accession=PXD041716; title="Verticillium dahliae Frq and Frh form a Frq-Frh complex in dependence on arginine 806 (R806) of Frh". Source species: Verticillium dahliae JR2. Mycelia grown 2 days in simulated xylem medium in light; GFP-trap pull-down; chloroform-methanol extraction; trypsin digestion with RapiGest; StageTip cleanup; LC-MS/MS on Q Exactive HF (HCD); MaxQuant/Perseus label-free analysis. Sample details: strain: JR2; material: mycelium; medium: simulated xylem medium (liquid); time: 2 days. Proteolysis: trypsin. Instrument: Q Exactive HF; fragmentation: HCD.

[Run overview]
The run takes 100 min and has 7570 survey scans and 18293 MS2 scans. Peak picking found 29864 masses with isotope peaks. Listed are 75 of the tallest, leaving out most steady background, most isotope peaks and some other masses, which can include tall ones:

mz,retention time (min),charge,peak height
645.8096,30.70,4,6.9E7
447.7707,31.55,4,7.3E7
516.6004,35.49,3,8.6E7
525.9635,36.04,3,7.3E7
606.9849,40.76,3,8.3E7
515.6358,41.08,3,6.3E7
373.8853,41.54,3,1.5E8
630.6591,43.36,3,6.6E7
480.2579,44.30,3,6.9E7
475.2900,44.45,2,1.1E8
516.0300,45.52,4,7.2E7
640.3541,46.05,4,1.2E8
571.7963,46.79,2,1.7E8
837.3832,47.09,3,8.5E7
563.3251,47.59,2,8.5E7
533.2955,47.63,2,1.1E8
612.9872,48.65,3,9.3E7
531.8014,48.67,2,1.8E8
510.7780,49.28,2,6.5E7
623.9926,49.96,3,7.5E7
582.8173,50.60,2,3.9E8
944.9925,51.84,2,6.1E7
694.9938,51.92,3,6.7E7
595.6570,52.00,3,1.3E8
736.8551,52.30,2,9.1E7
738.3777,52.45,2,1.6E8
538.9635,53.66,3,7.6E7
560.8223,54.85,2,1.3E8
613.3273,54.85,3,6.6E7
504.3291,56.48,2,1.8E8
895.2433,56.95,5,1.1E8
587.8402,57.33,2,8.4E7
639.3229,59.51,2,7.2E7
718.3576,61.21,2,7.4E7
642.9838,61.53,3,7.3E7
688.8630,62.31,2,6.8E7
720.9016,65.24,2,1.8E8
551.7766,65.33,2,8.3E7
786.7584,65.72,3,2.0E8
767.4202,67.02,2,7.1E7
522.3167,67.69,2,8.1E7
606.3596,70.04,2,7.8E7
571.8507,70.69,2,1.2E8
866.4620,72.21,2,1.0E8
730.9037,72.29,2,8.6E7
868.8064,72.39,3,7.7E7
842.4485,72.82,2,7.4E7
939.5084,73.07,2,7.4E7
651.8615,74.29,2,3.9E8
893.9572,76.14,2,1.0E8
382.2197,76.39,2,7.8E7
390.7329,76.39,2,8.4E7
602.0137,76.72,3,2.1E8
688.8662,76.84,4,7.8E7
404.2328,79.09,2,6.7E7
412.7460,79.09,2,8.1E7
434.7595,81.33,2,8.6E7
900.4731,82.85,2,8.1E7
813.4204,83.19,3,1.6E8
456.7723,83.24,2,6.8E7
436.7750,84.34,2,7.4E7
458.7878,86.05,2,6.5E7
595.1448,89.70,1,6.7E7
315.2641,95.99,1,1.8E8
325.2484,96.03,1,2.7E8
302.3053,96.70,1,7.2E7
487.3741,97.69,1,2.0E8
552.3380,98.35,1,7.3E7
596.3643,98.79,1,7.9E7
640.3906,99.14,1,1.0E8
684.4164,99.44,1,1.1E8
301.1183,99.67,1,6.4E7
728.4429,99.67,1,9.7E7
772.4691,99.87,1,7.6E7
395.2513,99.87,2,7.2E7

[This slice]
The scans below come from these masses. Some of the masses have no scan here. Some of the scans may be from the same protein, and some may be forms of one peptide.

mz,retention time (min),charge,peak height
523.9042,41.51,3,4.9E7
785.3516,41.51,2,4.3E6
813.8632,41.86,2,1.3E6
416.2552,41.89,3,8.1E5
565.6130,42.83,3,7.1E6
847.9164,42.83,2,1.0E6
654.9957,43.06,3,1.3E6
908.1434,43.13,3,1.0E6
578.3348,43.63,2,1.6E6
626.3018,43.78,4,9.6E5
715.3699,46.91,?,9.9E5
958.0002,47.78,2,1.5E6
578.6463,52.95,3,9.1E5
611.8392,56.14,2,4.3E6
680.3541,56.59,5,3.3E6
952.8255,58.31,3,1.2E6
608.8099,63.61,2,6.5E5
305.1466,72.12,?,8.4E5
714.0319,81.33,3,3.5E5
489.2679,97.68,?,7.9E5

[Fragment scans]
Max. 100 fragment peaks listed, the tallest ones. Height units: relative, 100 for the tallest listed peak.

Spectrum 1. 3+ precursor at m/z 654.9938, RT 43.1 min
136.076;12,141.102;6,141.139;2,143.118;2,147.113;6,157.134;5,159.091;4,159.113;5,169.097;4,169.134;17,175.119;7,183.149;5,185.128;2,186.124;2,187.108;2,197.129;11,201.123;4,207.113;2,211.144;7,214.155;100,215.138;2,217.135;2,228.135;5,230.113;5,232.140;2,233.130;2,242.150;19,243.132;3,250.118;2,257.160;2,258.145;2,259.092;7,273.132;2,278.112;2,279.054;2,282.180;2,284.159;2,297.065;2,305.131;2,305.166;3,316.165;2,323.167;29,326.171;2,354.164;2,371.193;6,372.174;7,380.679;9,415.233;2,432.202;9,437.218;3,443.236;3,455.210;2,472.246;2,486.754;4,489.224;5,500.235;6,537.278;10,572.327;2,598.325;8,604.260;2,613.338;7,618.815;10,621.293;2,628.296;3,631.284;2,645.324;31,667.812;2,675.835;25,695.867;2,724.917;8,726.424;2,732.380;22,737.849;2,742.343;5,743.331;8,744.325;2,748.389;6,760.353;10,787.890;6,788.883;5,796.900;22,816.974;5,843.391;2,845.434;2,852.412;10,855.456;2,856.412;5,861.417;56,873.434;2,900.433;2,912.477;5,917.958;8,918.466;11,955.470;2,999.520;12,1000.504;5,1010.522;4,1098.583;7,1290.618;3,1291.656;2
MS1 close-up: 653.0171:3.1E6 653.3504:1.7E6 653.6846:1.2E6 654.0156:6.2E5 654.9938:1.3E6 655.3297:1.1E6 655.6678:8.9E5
Putative IDs: no reliable match

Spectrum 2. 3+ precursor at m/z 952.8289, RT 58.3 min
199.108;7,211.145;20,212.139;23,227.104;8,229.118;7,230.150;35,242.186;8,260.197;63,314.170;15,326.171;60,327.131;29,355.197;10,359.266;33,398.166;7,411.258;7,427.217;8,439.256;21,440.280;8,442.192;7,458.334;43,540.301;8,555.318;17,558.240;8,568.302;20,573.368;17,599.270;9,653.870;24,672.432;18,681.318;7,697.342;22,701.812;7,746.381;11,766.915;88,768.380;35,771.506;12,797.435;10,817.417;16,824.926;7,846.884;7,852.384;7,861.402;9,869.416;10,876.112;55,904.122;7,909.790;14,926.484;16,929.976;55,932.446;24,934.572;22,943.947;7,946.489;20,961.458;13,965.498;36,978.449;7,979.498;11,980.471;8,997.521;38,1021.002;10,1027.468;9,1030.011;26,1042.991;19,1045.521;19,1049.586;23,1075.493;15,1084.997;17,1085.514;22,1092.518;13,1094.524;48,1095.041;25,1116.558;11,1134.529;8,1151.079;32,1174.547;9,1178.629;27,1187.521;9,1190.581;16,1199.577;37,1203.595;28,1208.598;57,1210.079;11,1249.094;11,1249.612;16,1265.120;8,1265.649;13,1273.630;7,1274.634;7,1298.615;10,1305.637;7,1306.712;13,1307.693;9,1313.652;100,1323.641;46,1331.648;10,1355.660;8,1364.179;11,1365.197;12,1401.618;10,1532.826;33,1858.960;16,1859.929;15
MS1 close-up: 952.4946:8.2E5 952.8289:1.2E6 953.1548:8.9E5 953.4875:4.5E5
Putative IDs: none found

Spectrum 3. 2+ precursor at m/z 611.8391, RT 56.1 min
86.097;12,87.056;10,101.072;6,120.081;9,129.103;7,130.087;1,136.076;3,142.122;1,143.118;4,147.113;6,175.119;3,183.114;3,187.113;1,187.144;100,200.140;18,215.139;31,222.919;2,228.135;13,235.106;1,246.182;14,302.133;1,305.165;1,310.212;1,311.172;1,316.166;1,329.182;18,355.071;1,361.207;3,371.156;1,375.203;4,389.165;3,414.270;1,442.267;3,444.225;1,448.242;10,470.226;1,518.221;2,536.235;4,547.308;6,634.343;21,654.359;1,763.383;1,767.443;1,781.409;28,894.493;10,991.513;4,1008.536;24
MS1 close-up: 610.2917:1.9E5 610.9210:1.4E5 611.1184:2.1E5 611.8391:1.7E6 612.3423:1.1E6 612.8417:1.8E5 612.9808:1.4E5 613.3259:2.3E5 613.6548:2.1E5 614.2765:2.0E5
Putative IDs:
1. TLNLFSVSDVK	99%
Source protein: Eukaryotic translation initiation factor 3 subunit B (PRT1, A0A2J8DTU9)
Peak annotations: Imm-L/I at 86.10, Imm-N at 87.06, Imm-F at 120.08, y1-H2O at 129.10, y1-NH3 at 130.09, y1 at 147.11, a2 at 187.14, int LN-CO at 200.14, b2 at 215.14, int LN at 228.14, int FS at 235.11, y2 at 246.18, int VSD at 302.13, b3-H2O at 311.17, b3 at 329.18, y3 at 361.21, int NLF at 375.20, int SVSD at 389.17, a4 at 414.27, b4 at 442.27, y4 at 448.24, y5 at 547.31, y6 at 634.34, y7 at 781.41, y8 at 894.49, y9-NH3 at 991.51, y9 at 1008.54

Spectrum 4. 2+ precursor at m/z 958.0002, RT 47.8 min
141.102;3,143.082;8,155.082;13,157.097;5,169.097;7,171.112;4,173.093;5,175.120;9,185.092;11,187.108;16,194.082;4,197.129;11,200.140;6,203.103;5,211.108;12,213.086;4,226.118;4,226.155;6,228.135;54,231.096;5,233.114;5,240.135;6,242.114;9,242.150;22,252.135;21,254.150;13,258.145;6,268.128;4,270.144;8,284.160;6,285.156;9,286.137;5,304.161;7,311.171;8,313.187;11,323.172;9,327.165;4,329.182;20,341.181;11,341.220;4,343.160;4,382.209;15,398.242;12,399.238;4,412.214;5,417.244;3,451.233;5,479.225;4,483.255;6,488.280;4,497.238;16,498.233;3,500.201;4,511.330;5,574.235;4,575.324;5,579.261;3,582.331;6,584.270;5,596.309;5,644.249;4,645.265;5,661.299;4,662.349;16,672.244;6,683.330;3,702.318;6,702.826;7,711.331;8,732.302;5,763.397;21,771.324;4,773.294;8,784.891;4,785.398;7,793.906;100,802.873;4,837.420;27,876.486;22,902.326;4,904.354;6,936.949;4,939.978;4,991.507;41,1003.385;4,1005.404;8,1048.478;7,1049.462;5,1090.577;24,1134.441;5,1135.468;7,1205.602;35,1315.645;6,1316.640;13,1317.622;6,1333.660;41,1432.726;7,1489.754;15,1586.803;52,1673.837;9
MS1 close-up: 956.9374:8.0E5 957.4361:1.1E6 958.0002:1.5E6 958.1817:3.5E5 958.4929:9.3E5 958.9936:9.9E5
Putative IDs:
1. AAVSPGVQDVDLTSSAIER	99%
Source protein: Branched-chain-amino-acid aminotransferase (BJF96_g3844, A0AA45AN73)
Peak annotations: b2 at 143.08, int PG at 155.08, int GV at 157.10, int VS-H2O at 169.10, int AV at 171.11, y1 at 175.12, int SP at 185.09, int VS at 187.11, int VQ-CO at 200.14, int VQ at 228.14, int AVS-H2O at 240.14, int SPG at 242.11, b3 at 242.15, int PGV at 254.15, int AVS at 258.15, int VSP at 284.16, int GVQ at 285.16, y2 at 304.16, b4-H2O at 311.17, b4 at 329.18, int VSPG at 341.18, int VQD at 343.16, int PGVQ at 382.21, y3-H2O at 399.24, y3 at 417.24, b6 at 483.26, y4 at 488.28, int PGVQD at 497.24, b7 at 582.33, int PGVQDV at 596.31, y6 at 662.35, y7 at 763.40, y15-H2O 2+ at 784.89, y15-NH3 2+ at 785.40, y15 2+ at 793.91, y16 2+ at 837.42, y8 at 876.49, y9 at 991.51, y10 at 1090.58, y11 at 1205.60, y12-H2O at 1315.65, y12-NH3 at 1316.64, y12 at 1333.66, y13 at 1432.73, y14 at 1489.75, y15 at 1586.80, y16 at 1673.84

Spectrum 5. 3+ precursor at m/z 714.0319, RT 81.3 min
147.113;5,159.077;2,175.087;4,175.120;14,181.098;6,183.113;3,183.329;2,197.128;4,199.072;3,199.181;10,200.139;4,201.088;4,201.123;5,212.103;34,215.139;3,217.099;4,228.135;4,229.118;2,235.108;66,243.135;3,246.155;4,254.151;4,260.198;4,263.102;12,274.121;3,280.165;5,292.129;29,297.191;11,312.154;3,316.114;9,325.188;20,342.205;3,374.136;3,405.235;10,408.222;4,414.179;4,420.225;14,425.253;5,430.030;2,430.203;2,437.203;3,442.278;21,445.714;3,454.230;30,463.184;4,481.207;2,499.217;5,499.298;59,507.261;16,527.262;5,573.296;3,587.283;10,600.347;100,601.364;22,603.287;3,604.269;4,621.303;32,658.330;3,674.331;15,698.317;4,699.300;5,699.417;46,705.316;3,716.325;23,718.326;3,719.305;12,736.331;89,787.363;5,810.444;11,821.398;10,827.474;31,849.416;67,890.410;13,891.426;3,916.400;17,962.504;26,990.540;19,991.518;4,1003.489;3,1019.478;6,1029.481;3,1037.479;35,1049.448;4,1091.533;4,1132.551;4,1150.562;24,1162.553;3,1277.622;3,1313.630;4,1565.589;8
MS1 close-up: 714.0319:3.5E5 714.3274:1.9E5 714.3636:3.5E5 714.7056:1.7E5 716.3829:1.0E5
Putative IDs:
1. FPGVC[+57.0215]LFSEIYQVTGPVAR	99%
Source protein: Dienelactone hydrolase domain-containing protein (BJF96_g295, A0A444SB49)
Peak annotations: y1 at 175.12, y2 at 246.16, int PGV at 254.15, int GPVA at 325.19, y8-H2O 2+ at 405.24, int PGVC[+57.0215] at 414.18, y4-NH3 at 425.25, y4 at 442.28, y5 at 499.30, int PGVC[+57.0215]L at 527.26, y6 at 600.35, b6 at 674.33, y7 at 699.42, y8-NH3 at 810.44, b7 at 821.40, y8 at 827.47, y9 at 990.54, b9-H2O at 1019.48, b9 at 1037.48, b10-H2O at 1132.55, b10 at 1150.56, b11 at 1313.63

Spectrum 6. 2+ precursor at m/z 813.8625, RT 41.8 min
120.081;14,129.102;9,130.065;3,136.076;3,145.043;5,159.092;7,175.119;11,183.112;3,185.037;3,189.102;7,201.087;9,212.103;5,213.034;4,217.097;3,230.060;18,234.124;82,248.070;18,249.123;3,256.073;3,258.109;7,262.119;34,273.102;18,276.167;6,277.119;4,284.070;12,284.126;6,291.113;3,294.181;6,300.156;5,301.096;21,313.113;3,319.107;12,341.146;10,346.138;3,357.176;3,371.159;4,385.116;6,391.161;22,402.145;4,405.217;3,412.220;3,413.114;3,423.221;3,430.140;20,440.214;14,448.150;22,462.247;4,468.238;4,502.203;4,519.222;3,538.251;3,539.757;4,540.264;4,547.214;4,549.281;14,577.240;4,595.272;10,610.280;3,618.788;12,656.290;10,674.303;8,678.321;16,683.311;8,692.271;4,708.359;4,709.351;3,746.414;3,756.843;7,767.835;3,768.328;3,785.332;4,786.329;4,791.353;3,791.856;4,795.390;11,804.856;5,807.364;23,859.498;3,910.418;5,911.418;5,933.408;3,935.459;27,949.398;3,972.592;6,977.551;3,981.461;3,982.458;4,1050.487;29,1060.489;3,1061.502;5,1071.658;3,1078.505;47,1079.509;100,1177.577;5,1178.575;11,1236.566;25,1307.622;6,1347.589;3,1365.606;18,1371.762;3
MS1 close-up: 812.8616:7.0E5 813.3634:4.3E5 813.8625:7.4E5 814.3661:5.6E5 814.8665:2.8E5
Putative IDs:
1. [+57.0215]-GFEWDKEESWTR	85%
Source protein: DUF6699 domain-containing protein (BJF96_g31, A0A2J8EHD7)
Peak annotations: Imm-F at 120.08, Imm-W at 159.09, y1 at 175.12, a2 at 234.12, b2 at 262.12, y2 at 276.17, b3 at 391.16, y3 at 462.25, y7 2+ at 468.24, y4 at 549.28, b4 at 577.24, y9-NH3 2+ at 610.28, y9 2+ at 618.79, y10-H2O 2+ at 674.30, y5 at 678.32, y10 2+ at 683.31, b5 at 692.27, y11 2+ at 756.84, parent-H2O 2+ at 804.86, y6 at 807.36, y7 at 935.46, b7 at 949.40, y8 at 1050.49, y9 at 1236.57, y10-H2O at 1347.59, y10 at 1365.61

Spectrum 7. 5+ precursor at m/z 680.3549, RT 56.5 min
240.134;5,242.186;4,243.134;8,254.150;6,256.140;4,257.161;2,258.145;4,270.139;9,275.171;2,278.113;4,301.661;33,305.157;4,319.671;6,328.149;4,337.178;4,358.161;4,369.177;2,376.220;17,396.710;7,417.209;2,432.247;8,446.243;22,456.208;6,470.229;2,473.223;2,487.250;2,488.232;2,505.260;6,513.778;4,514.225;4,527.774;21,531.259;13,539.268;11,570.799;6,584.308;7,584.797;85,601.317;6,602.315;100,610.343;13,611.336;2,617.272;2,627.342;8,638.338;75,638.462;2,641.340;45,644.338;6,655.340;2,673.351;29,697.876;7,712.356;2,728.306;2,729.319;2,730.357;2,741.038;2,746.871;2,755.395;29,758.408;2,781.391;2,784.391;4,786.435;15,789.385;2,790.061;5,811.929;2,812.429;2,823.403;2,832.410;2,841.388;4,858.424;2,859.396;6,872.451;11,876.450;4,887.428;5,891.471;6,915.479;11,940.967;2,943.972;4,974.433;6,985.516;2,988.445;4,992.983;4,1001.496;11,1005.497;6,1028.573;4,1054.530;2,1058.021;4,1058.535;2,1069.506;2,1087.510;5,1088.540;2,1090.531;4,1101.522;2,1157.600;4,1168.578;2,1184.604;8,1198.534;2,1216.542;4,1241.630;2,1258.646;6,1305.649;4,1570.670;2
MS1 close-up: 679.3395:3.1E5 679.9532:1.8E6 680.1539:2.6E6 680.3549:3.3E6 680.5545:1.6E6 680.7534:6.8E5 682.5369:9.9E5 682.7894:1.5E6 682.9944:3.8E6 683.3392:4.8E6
Putative IDs:
1. RASSHVPGVYNILDLEEEKTEIELAPETQK as its M+2 isotope	99%
Source protein: DUF6699 domain-containing protein (BJF96_g31, A0A2J8EHD7)
Peak annotations: int LE at 243.13, int VPG at 254.15, y2-H2O at 257.16, y2-NH3 at 258.15, b5 2+ at 270.14, y2 at 275.17, int YN at 278.11, y5 2+ at 301.66, b6 2+ at 319.67, int PET at 328.15, y6 2+ at 337.18, int DLE at 358.16, y3 at 376.22, b8 2+ at 396.71, int PGVY at 417.21, b9 2+ at 446.24, int PETQ at 456.21, int TEIE at 473.22, y4-H2O at 487.25, y4-NH3 at 488.23, y4 at 505.26, b10 2+ at 527.77, b5 at 539.27, y10-NH3 2+ at 570.80, y5-H2O at 584.31, b11 2+ at 584.80, y5 at 602.32, a6 at 610.34, b6 at 638.34, b12 2+ at 641.34, int PGVYNI at 644.34, y6-H2O at 655.34, y6 at 673.35, b13 2+ at 697.88, b14-NH3 2+ at 746.87, b14 2+ at 755.40, y13 2+ at 758.41, y20 3+ at 781.39, y7 at 786.44, b21 3+ at 790.06, b15 2+ at 811.93, b15 2+ M+1 at 812.43, b16 2+ at 876.45, y15 2+ at 887.43, b9 at 891.47, y8 at 915.48, b17 2+ at 940.97, y16 2+ at 943.97, y17-NH3 2+ at 992.98, y17 2+ at 1001.50, b18 2+ at 1005.50, y9 at 1028.57, b10 at 1054.53, y18 2+ at 1058.02, y10 at 1157.60, b11 at 1168.58, b21 2+ at 1184.60, y11-NH3 at 1241.63, y11 at 1258.65, b23 2+ at 1305.65

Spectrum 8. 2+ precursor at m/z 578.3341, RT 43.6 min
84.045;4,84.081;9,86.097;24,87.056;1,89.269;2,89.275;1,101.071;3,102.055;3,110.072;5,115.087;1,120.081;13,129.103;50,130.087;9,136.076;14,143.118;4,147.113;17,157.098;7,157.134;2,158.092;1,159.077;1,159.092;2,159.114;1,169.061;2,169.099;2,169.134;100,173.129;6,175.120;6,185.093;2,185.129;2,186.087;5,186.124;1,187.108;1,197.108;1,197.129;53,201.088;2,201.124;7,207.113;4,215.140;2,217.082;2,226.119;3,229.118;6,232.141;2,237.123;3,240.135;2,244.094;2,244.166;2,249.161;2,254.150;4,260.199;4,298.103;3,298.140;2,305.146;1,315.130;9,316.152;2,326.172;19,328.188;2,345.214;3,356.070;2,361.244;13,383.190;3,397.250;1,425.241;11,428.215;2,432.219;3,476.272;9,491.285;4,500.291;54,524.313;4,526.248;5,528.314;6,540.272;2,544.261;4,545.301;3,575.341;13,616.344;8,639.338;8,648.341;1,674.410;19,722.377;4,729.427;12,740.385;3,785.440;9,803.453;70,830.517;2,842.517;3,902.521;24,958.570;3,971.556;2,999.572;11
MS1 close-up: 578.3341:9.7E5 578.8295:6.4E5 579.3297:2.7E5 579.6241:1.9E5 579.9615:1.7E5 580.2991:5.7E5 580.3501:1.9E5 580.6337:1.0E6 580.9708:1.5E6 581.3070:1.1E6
Putative IDs:
1. GVPVEVVDTIK	99%
Source protein: Eukaryotic translation initiation factor 3 subunit B (PRT1, A0A2J8DTU9)
Peak annotations: Imm-E-H2O at 84.05, Imm-K-NH3 at 84.08, Imm-L/I at 86.10, Imm-E at 102.06, a2 at 129.10, y1-NH3 at 130.09, y1 at 147.11, b2 at 157.10, int VP-CO at 169.13, int VP at 197.13, int VE-CO at 201.12, int TI at 215.14, int DT at 217.08, int VE at 229.12, b3 at 254.15, y2 at 260.20, int VDT-H2O at 298.14, int VDT at 316.15, int PVE at 326.17, int VEV at 328.19, y3 at 361.24, int VPVE at 425.24, y4 at 476.27, y9-H2O 2+ at 491.29, y9 2+ at 500.29, y5 at 575.34, int PVEVVD at 639.34, y6 at 674.41, y7-H2O at 785.44, y7 at 803.45, y8 at 902.52, y9 at 999.57

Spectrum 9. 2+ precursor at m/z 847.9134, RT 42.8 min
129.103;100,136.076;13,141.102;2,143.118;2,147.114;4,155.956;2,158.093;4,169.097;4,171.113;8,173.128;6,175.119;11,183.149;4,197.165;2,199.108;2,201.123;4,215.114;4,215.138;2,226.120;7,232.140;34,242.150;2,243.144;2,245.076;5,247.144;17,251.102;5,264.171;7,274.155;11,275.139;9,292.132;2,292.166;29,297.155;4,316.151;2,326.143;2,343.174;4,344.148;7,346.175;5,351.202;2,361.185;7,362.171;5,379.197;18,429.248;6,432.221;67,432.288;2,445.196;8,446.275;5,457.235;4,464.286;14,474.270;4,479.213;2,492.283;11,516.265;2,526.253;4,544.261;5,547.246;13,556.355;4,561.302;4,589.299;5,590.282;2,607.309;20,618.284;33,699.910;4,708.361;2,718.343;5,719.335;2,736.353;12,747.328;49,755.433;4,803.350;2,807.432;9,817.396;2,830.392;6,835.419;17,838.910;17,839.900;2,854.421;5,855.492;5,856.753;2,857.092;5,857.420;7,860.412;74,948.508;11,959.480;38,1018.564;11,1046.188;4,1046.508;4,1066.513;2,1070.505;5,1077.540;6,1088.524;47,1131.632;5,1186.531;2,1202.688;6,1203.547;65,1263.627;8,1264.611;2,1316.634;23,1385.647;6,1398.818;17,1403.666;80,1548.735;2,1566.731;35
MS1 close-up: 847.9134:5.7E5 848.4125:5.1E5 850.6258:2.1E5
Putative IDs:
1. KYSIDEVIEADAEGR	99%
Source protein: Branched-chain-amino-acid aminotransferase (BJF96_g3844, A0AA45AN73)
Peak annotations: Imm-Y at 136.08, y1-NH3 at 158.09, int SI-CO at 173.13, y1 at 175.12, int SI at 201.12, y2-NH3 at 215.11, y2 at 232.14, int DE at 245.08, int YS at 251.10, a2 at 264.17, b2-H2O at 274.16, b2-NH3 at 275.14, b2 at 292.17, int SID at 316.15, y3-H2O at 343.17, int DEV at 344.15, a3 at 351.20, y3 at 361.19, b3-NH3 at 362.17, b3 at 379.20, y4 at 432.22, int SIDE at 445.20, a4 at 464.29, b4-H2O at 474.27, int YSID at 479.21, b4 at 492.28, y5 at 547.25, b5-H2O at 589.30, b5-NH3 at 590.28, b5 at 607.31, y6 at 618.28, a6 at 708.36, b6-H2O at 718.34, b6 at 736.35, y7 at 747.33, b7 at 835.42, parent-H2O 2+ at 838.91, y8 at 860.41, b8 at 948.51, y9 at 959.48, y10-H2O at 1070.51, b9 at 1077.54, y10 at 1088.52, y11-NH3 at 1186.53, y11 at 1203.55, y12 at 1316.63, y13-H2O at 1385.65, y13 at 1403.67, y14 at 1566.73

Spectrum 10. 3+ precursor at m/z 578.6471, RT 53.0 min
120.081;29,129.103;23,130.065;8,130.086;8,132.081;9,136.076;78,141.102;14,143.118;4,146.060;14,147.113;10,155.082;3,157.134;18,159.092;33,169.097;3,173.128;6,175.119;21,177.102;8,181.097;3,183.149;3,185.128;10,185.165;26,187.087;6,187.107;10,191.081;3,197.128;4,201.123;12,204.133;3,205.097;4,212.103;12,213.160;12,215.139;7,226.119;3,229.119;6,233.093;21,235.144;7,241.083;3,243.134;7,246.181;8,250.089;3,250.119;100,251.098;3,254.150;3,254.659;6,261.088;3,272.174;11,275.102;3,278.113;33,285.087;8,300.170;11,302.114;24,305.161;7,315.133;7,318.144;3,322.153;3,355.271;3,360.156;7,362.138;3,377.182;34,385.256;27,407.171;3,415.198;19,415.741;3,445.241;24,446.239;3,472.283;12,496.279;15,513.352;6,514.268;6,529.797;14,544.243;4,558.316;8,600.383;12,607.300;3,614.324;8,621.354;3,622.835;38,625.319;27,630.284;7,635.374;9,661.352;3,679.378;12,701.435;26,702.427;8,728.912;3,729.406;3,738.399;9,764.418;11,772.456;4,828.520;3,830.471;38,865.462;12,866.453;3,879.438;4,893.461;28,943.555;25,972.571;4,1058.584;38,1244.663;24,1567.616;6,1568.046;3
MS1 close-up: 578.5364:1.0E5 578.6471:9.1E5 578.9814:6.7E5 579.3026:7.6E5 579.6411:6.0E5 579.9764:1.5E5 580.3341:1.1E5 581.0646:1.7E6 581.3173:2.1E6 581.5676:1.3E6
Putative IDs:
1. NYVIWDIETSKPLR	99%
Source protein: Eukaryotic translation initiation factor 3 subunit B (PRT1, A0A2J8DTU9)
Peak annotations: Imm-Y at 136.08, Imm-W at 159.09, y1 at 175.12, int VI-CO at 185.17, int DI-CO at 201.12, int VI at 213.16, int IE-CO at 215.14, int DI at 229.12, int IE at 243.13, a2 at 250.12, b2-NH3 at 261.09, int IW-CO at 272.17, b2 at 278.11, int IW at 300.17, int WD at 302.11, b3-NH3 at 360.16, b3 at 377.18, y3 at 385.26, int IWD at 415.20, y7 2+ at 415.74, y8 2+ at 472.28, y4 at 513.35, int VIWD at 514.27, y9 2+ at 529.80, int WDIE at 544.24, y5 at 600.38, y10-NH3 2+ at 614.32, y10 2+ at 622.84, y11 2+ at 679.38, y6 at 701.44, y12 2+ at 728.91, y7 at 830.47, y8 at 943.56, y9 at 1058.58, y10 at 1244.66

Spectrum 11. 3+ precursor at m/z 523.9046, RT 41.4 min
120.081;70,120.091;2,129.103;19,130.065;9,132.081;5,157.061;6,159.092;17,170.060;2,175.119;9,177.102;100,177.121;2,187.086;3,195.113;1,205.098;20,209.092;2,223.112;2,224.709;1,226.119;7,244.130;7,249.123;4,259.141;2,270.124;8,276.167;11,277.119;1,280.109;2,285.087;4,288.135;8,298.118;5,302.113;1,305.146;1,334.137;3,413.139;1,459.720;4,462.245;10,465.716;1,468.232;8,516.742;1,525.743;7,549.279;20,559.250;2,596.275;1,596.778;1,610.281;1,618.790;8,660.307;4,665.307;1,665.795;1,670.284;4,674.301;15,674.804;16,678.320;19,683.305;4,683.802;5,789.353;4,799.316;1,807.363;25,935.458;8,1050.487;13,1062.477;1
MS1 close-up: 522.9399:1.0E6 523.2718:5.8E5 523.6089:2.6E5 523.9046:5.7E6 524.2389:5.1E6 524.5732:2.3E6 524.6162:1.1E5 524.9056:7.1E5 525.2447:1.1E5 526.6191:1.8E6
Relative to scan 6, the neutral mass is about 57.02 Da lighter. Recurring here: that scan's y4, y5, y6, y7, y7 2+, y8, y9 2+ and y10 2+. Shifted by that mass: that scan's b2 to 205.10, b3 to 334.14.
Putative IDs:
1. GFEWDKEESWTR	99%
Source protein: DUF6699 domain-containing protein (BJF96_g31, A0A2J8EHD7)
Peak annotations: Imm-F at 120.08, Imm-W at 159.09, y1 at 175.12, a2 at 177.10, b2-H2O at 187.09, b2 at 205.10, y3-NH3 2+ at 223.11, int DK at 244.13, int FE-CO at 249.12, y2-NH3 at 259.14, int WT-H2O at 270.12, y2 at 276.17, int FE at 277.12, int WT at 288.14, int WD at 302.11, b3 at 334.14, y7-NH3 2+ at 459.72, y3 at 462.25, y7 2+ at 468.23, y8-H2O 2+ at 516.74, y8 2+ at 525.74, y4 at 549.28, int EWDK at 559.25, y9 2+ at 618.79, y5-H2O at 660.31, y10-H2O 2+ at 674.30, y10-H2O 2+ M+1 at 674.80, y5 at 678.32, y10 2+ at 683.31, y10 2+ M+1 at 683.80, y6-H2O at 789.35, y6 at 807.36, y7 at 935.46, y8 at 1050.49

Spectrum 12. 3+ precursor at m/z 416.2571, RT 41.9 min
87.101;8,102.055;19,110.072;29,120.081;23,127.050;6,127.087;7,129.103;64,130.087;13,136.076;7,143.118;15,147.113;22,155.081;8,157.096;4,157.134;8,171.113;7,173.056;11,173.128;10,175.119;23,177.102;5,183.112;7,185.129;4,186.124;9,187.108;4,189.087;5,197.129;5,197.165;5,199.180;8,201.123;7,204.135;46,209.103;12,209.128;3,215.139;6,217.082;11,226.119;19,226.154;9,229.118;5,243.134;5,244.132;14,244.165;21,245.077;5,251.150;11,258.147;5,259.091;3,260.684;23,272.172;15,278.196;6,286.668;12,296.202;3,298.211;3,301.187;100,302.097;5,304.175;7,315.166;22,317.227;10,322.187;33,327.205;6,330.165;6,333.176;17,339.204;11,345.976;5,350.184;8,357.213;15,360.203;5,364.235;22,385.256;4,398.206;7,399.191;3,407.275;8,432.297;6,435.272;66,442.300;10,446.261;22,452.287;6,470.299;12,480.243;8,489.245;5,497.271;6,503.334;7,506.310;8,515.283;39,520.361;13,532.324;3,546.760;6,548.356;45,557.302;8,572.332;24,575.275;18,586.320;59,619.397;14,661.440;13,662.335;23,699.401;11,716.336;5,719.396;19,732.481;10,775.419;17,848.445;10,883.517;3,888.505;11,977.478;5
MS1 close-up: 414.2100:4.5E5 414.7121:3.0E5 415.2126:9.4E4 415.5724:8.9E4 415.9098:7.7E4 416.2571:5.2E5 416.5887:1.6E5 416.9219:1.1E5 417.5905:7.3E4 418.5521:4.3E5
Putative IDs:
1. LLHALLAVDGPK	99%
Source protein: Branched-chain-amino-acid aminotransferase (BJF96_g3844, A0AA45AN73)
Peak annotations: Imm-H at 110.07, y1-H2O at 129.10, y1-NH3 at 130.09, y1 at 147.11, a2 at 199.18, y2-H2O at 226.15, y2 at 244.17, y5 2+ at 258.15, int ALL at 298.21, y3 at 301.19, b3 at 364.24, y4-H2O at 398.21, y4-NH3 at 399.19, b8-H2O 2+ at 407.28, b4 at 435.27, y5-H2O at 497.27, y5 at 515.28, a5 at 520.36, b5 at 548.36, y6 at 586.32, b6 at 661.44, y7 at 699.40, b7 at 732.48, y9 at 883.52
Probably co-isolated: VGDEEFHLFR (3+, m/z 416.87): b2 at 157.10, y1 at 175.12, y2 at 322.19, y4 at 572.33, y5 at 719.40, y6 at 848.45, y7 at 977.48

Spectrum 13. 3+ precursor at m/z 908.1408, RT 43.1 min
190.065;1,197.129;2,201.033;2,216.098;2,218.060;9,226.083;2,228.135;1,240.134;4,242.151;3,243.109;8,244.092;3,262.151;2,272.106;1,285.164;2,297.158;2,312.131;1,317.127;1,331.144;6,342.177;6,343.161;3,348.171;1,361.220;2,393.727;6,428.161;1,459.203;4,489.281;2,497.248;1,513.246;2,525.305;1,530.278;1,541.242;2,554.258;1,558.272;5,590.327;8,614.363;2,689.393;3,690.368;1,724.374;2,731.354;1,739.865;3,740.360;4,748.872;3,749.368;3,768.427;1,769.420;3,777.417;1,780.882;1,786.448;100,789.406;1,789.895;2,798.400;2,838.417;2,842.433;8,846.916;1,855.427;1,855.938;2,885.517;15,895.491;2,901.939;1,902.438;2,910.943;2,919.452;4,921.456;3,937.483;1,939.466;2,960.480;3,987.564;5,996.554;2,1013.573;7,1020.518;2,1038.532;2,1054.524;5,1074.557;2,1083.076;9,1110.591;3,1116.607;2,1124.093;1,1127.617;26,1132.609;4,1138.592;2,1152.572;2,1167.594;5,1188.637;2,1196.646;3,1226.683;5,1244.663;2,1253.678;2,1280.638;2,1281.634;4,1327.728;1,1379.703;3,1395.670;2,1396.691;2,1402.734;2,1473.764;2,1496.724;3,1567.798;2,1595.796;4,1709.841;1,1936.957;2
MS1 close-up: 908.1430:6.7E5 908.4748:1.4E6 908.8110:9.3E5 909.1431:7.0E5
Putative IDs:
1. GC[+57.0215]LQVGARPDINNTVNQVPVTQVSR	99%
Source protein: Alpha-aminoadipate reductase (BJF96_g502, A0AA45ARC2)
Peak annotations: a2 at 190.07, int VP at 197.13, int NT at 216.10, b2 at 218.06, int QV at 228.14, int LQ at 242.15, int NQ at 243.11, y2 at 262.15, b3 at 331.14, int INN at 342.18, int DIN at 343.16, y3 at 361.22, y7 2+ at 393.73, b4 at 459.20, y4 at 489.28, int PVTQV at 525.31, a5 at 530.28, b5-NH3 at 541.24, int PDINN at 554.26, b5 at 558.27, y5 at 590.33, y6 at 689.39, b14-H2O 2+ at 739.87, b14-NH3 2+ at 740.36, b14 2+ at 748.87, b14 2+ M+1 at 749.37, y7-H2O at 768.43, y7-NH3 at 769.42, y7 at 786.45, b15-H2O 2+ at 789.41, b15-NH3 2+ at 789.90, b15 2+ at 798.40, b8 at 842.43, b16-NH3 2+ at 846.92, b16 2+ at 855.43, y8 at 885.52, b17-NH3 2+ at 910.94, b17 2+ at 919.45, b18-NH3 2+ at 960.48, y9-NH3 at 996.55, y9 at 1013.57, y20-NH3 2+ at 1074.56, y20 2+ at 1083.08, y10-NH3 at 1110.59, y21-NH3 2+ at 1124.09, y10 at 1127.62, y21 2+ at 1132.61, b11 at 1167.59, y22 2+ at 1196.65, y11 at 1226.68, y23-NH3 2+ at 1244.66, b12 at 1281.63, y12 at 1327.73, b13 at 1395.67, b14 at 1496.72, a15 at 1567.80, b15 at 1595.80, b16 at 1709.84, b18 at 1936.96

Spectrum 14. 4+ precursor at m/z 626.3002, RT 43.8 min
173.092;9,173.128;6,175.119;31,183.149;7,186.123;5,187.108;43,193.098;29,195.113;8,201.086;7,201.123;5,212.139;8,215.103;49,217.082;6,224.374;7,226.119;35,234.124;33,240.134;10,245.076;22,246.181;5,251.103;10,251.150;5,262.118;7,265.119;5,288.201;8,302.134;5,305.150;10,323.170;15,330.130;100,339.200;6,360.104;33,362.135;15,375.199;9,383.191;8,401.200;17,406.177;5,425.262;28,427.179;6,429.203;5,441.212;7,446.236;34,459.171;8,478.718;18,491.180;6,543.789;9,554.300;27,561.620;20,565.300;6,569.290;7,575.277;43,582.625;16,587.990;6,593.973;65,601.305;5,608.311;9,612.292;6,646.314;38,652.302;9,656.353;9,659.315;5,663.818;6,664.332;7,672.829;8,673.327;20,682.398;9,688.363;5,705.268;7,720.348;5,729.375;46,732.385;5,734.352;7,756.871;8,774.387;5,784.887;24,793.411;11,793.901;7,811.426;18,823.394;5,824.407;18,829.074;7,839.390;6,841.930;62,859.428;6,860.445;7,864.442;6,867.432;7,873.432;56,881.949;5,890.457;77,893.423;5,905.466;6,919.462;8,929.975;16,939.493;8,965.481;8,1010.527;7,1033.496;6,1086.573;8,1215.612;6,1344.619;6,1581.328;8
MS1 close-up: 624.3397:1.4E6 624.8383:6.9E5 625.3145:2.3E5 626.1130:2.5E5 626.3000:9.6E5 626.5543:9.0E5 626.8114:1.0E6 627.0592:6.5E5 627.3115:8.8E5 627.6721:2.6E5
Putative IDs:
1. VDEDYTPPQIEEFQEKEHLR	99%
Source protein: Eukaryotic translation initiation factor 3 subunit B (PRT1, A0A2J8DTU9)
Peak annotations: y1 at 175.12, a2 at 187.11, b2 at 215.10, y2 at 288.20, int PPQ at 323.17, int PQI at 339.20, int DED at 360.10, y3 at 425.26, b4 at 459.17, y8 2+ at 543.79, y4 at 554.30, y13 3+ at 561.62, int PPQIE at 565.30, y14 3+ at 593.97, y9 2+ at 608.31, y10-H2O 2+ at 663.82, y10 2+ at 672.83, y5 at 682.40, b6-H2O at 705.27, y17 3+ at 720.35, y11 2+ at 729.38, y12-NH3 2+ at 784.89, y12 2+ at 793.41, y13 2+ at 841.93, y14-NH3 2+ at 881.95, y14 2+ at 890.46, y7 at 939.49, y8 at 1086.57, y9 at 1215.61

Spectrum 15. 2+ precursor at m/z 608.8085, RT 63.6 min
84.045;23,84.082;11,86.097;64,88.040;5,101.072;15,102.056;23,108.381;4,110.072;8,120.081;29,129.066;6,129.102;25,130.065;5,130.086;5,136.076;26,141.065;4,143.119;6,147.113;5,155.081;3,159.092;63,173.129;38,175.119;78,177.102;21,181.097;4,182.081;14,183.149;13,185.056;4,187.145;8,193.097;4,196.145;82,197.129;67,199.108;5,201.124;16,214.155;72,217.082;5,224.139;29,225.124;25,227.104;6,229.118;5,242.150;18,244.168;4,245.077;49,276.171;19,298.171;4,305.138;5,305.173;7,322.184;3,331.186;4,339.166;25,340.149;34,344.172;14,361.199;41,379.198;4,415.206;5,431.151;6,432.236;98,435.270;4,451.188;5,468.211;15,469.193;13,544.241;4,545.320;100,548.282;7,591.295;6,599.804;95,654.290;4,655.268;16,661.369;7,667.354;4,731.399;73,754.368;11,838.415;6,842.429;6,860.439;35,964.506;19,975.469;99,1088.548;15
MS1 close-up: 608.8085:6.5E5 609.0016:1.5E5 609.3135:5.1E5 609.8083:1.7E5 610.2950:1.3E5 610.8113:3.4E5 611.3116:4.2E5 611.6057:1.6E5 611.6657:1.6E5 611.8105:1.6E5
Putative IDs:
1. QLDEWLAWR	99%
Source protein: Eukaryotic translation initiation factor 3 subunit B (PRT1, A0A2J8DTU9)
Peak annotations: Imm-E-H2O at 84.05, Imm-L/I at 86.10, Imm-D at 88.04, a1 at 101.07, Imm-E at 102.06, Imm-W at 159.09, y1 at 175.12, int LD-CO at 201.12, a2 at 214.16, int DE-CO at 217.08, b2-H2O at 224.14, b2-NH3 at 225.12, int LD at 229.12, b2 at 242.15, int DE at 245.08, b3-H2O at 339.17, b3-NH3 at 340.15, y2-NH3 at 344.17, y2 at 361.20, y3-NH3 at 415.21, y3 at 432.24, b4-H2O at 468.21, b4-NH3 at 469.19, int LDEW at 544.24, y4 at 545.32, parent-H2O 2+ at 599.80, b5-H2O at 654.29, b5-NH3 at 655.27, y5 at 731.40, b7-H2O at 838.42, y6-H2O at 842.43, y6 at 860.44, y7 at 975.47, y8 at 1088.55

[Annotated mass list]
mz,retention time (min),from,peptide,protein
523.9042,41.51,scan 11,GFEWDKEESWTR,DUF6699 domain-containing protein (A0A2J8EHD7)
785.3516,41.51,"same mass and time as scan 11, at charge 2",GFEWDKEESWTR,DUF6699 domain-containing protein (A0A2J8EHD7)
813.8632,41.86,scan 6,[+57.0215]-GFEWDKEESWTR,DUF6699 domain-containing protein (A0A2J8EHD7)
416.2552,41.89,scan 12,LLHALLAVDGPK,Branched-chain-amino-acid aminotransferase (A0AA45AN73)
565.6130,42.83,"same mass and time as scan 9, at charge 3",KYSIDEVIEADAEGR,Branched-chain-amino-acid aminotransferase (A0AA45AN73)
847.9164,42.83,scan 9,KYSIDEVIEADAEGR,Branched-chain-amino-acid aminotransferase (A0AA45AN73)
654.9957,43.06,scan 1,unassigned,-
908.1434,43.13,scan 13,GC[+57.0215]LQVGARPDINNTVNQVPVTQVSR,Alpha-aminoadipate reductase (A0AA45ARC2)
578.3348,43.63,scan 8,GVPVEVVDTIK,PRT1
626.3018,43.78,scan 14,VDEDYTPPQIEEFQEKEHLR,PRT1
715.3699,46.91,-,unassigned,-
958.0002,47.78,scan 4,AAVSPGVQDVDLTSSAIER,Branched-chain-amino-acid aminotransferase (A0AA45AN73)
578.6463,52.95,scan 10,NYVIWDIETSKPLR,PRT1
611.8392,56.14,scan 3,TLNLFSVSDVK,PRT1
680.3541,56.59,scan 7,RASSHVPGVYNILDLEEEKTEIELAPETQK as its M+2 isotope,DUF6699 domain-containing protein (A0A2J8EHD7)
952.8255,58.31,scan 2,unassigned,-
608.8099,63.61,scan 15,QLDEWLAWR,PRT1
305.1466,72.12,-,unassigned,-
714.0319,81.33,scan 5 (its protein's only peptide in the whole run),FPGVC[+57.0215]LFSEIYQVTGPVAR,Dienelactone hydrolase domain-containing protein (A0A444SB49) (rests on one peptide)
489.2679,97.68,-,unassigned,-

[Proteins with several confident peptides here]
- Scans 3, 8, 10, 14 and 15: 5 peptides of Eukaryotic translation initiation factor 3 subunit B (PRT1, A0A2J8DTU9). These scans cover residues 138-157, 278-291, 406-416, 453-463 and 682-690 of its 745 residues.
- Scans 4, 9 and 12: 3 peptides of Branched-chain-amino-acid aminotransferase (BJF96_g3844, A0AA45AN73). These scans cover residues 4-22, 169-180 and 345-359 of its 425 residues.
- Scans 6, 7 and 11: 2 peptides of DUF6699 domain-containing protein (BJF96_g31, A0A2J8EHD7). These scans cover residues 27-56 and 132-143 of its 169 residues.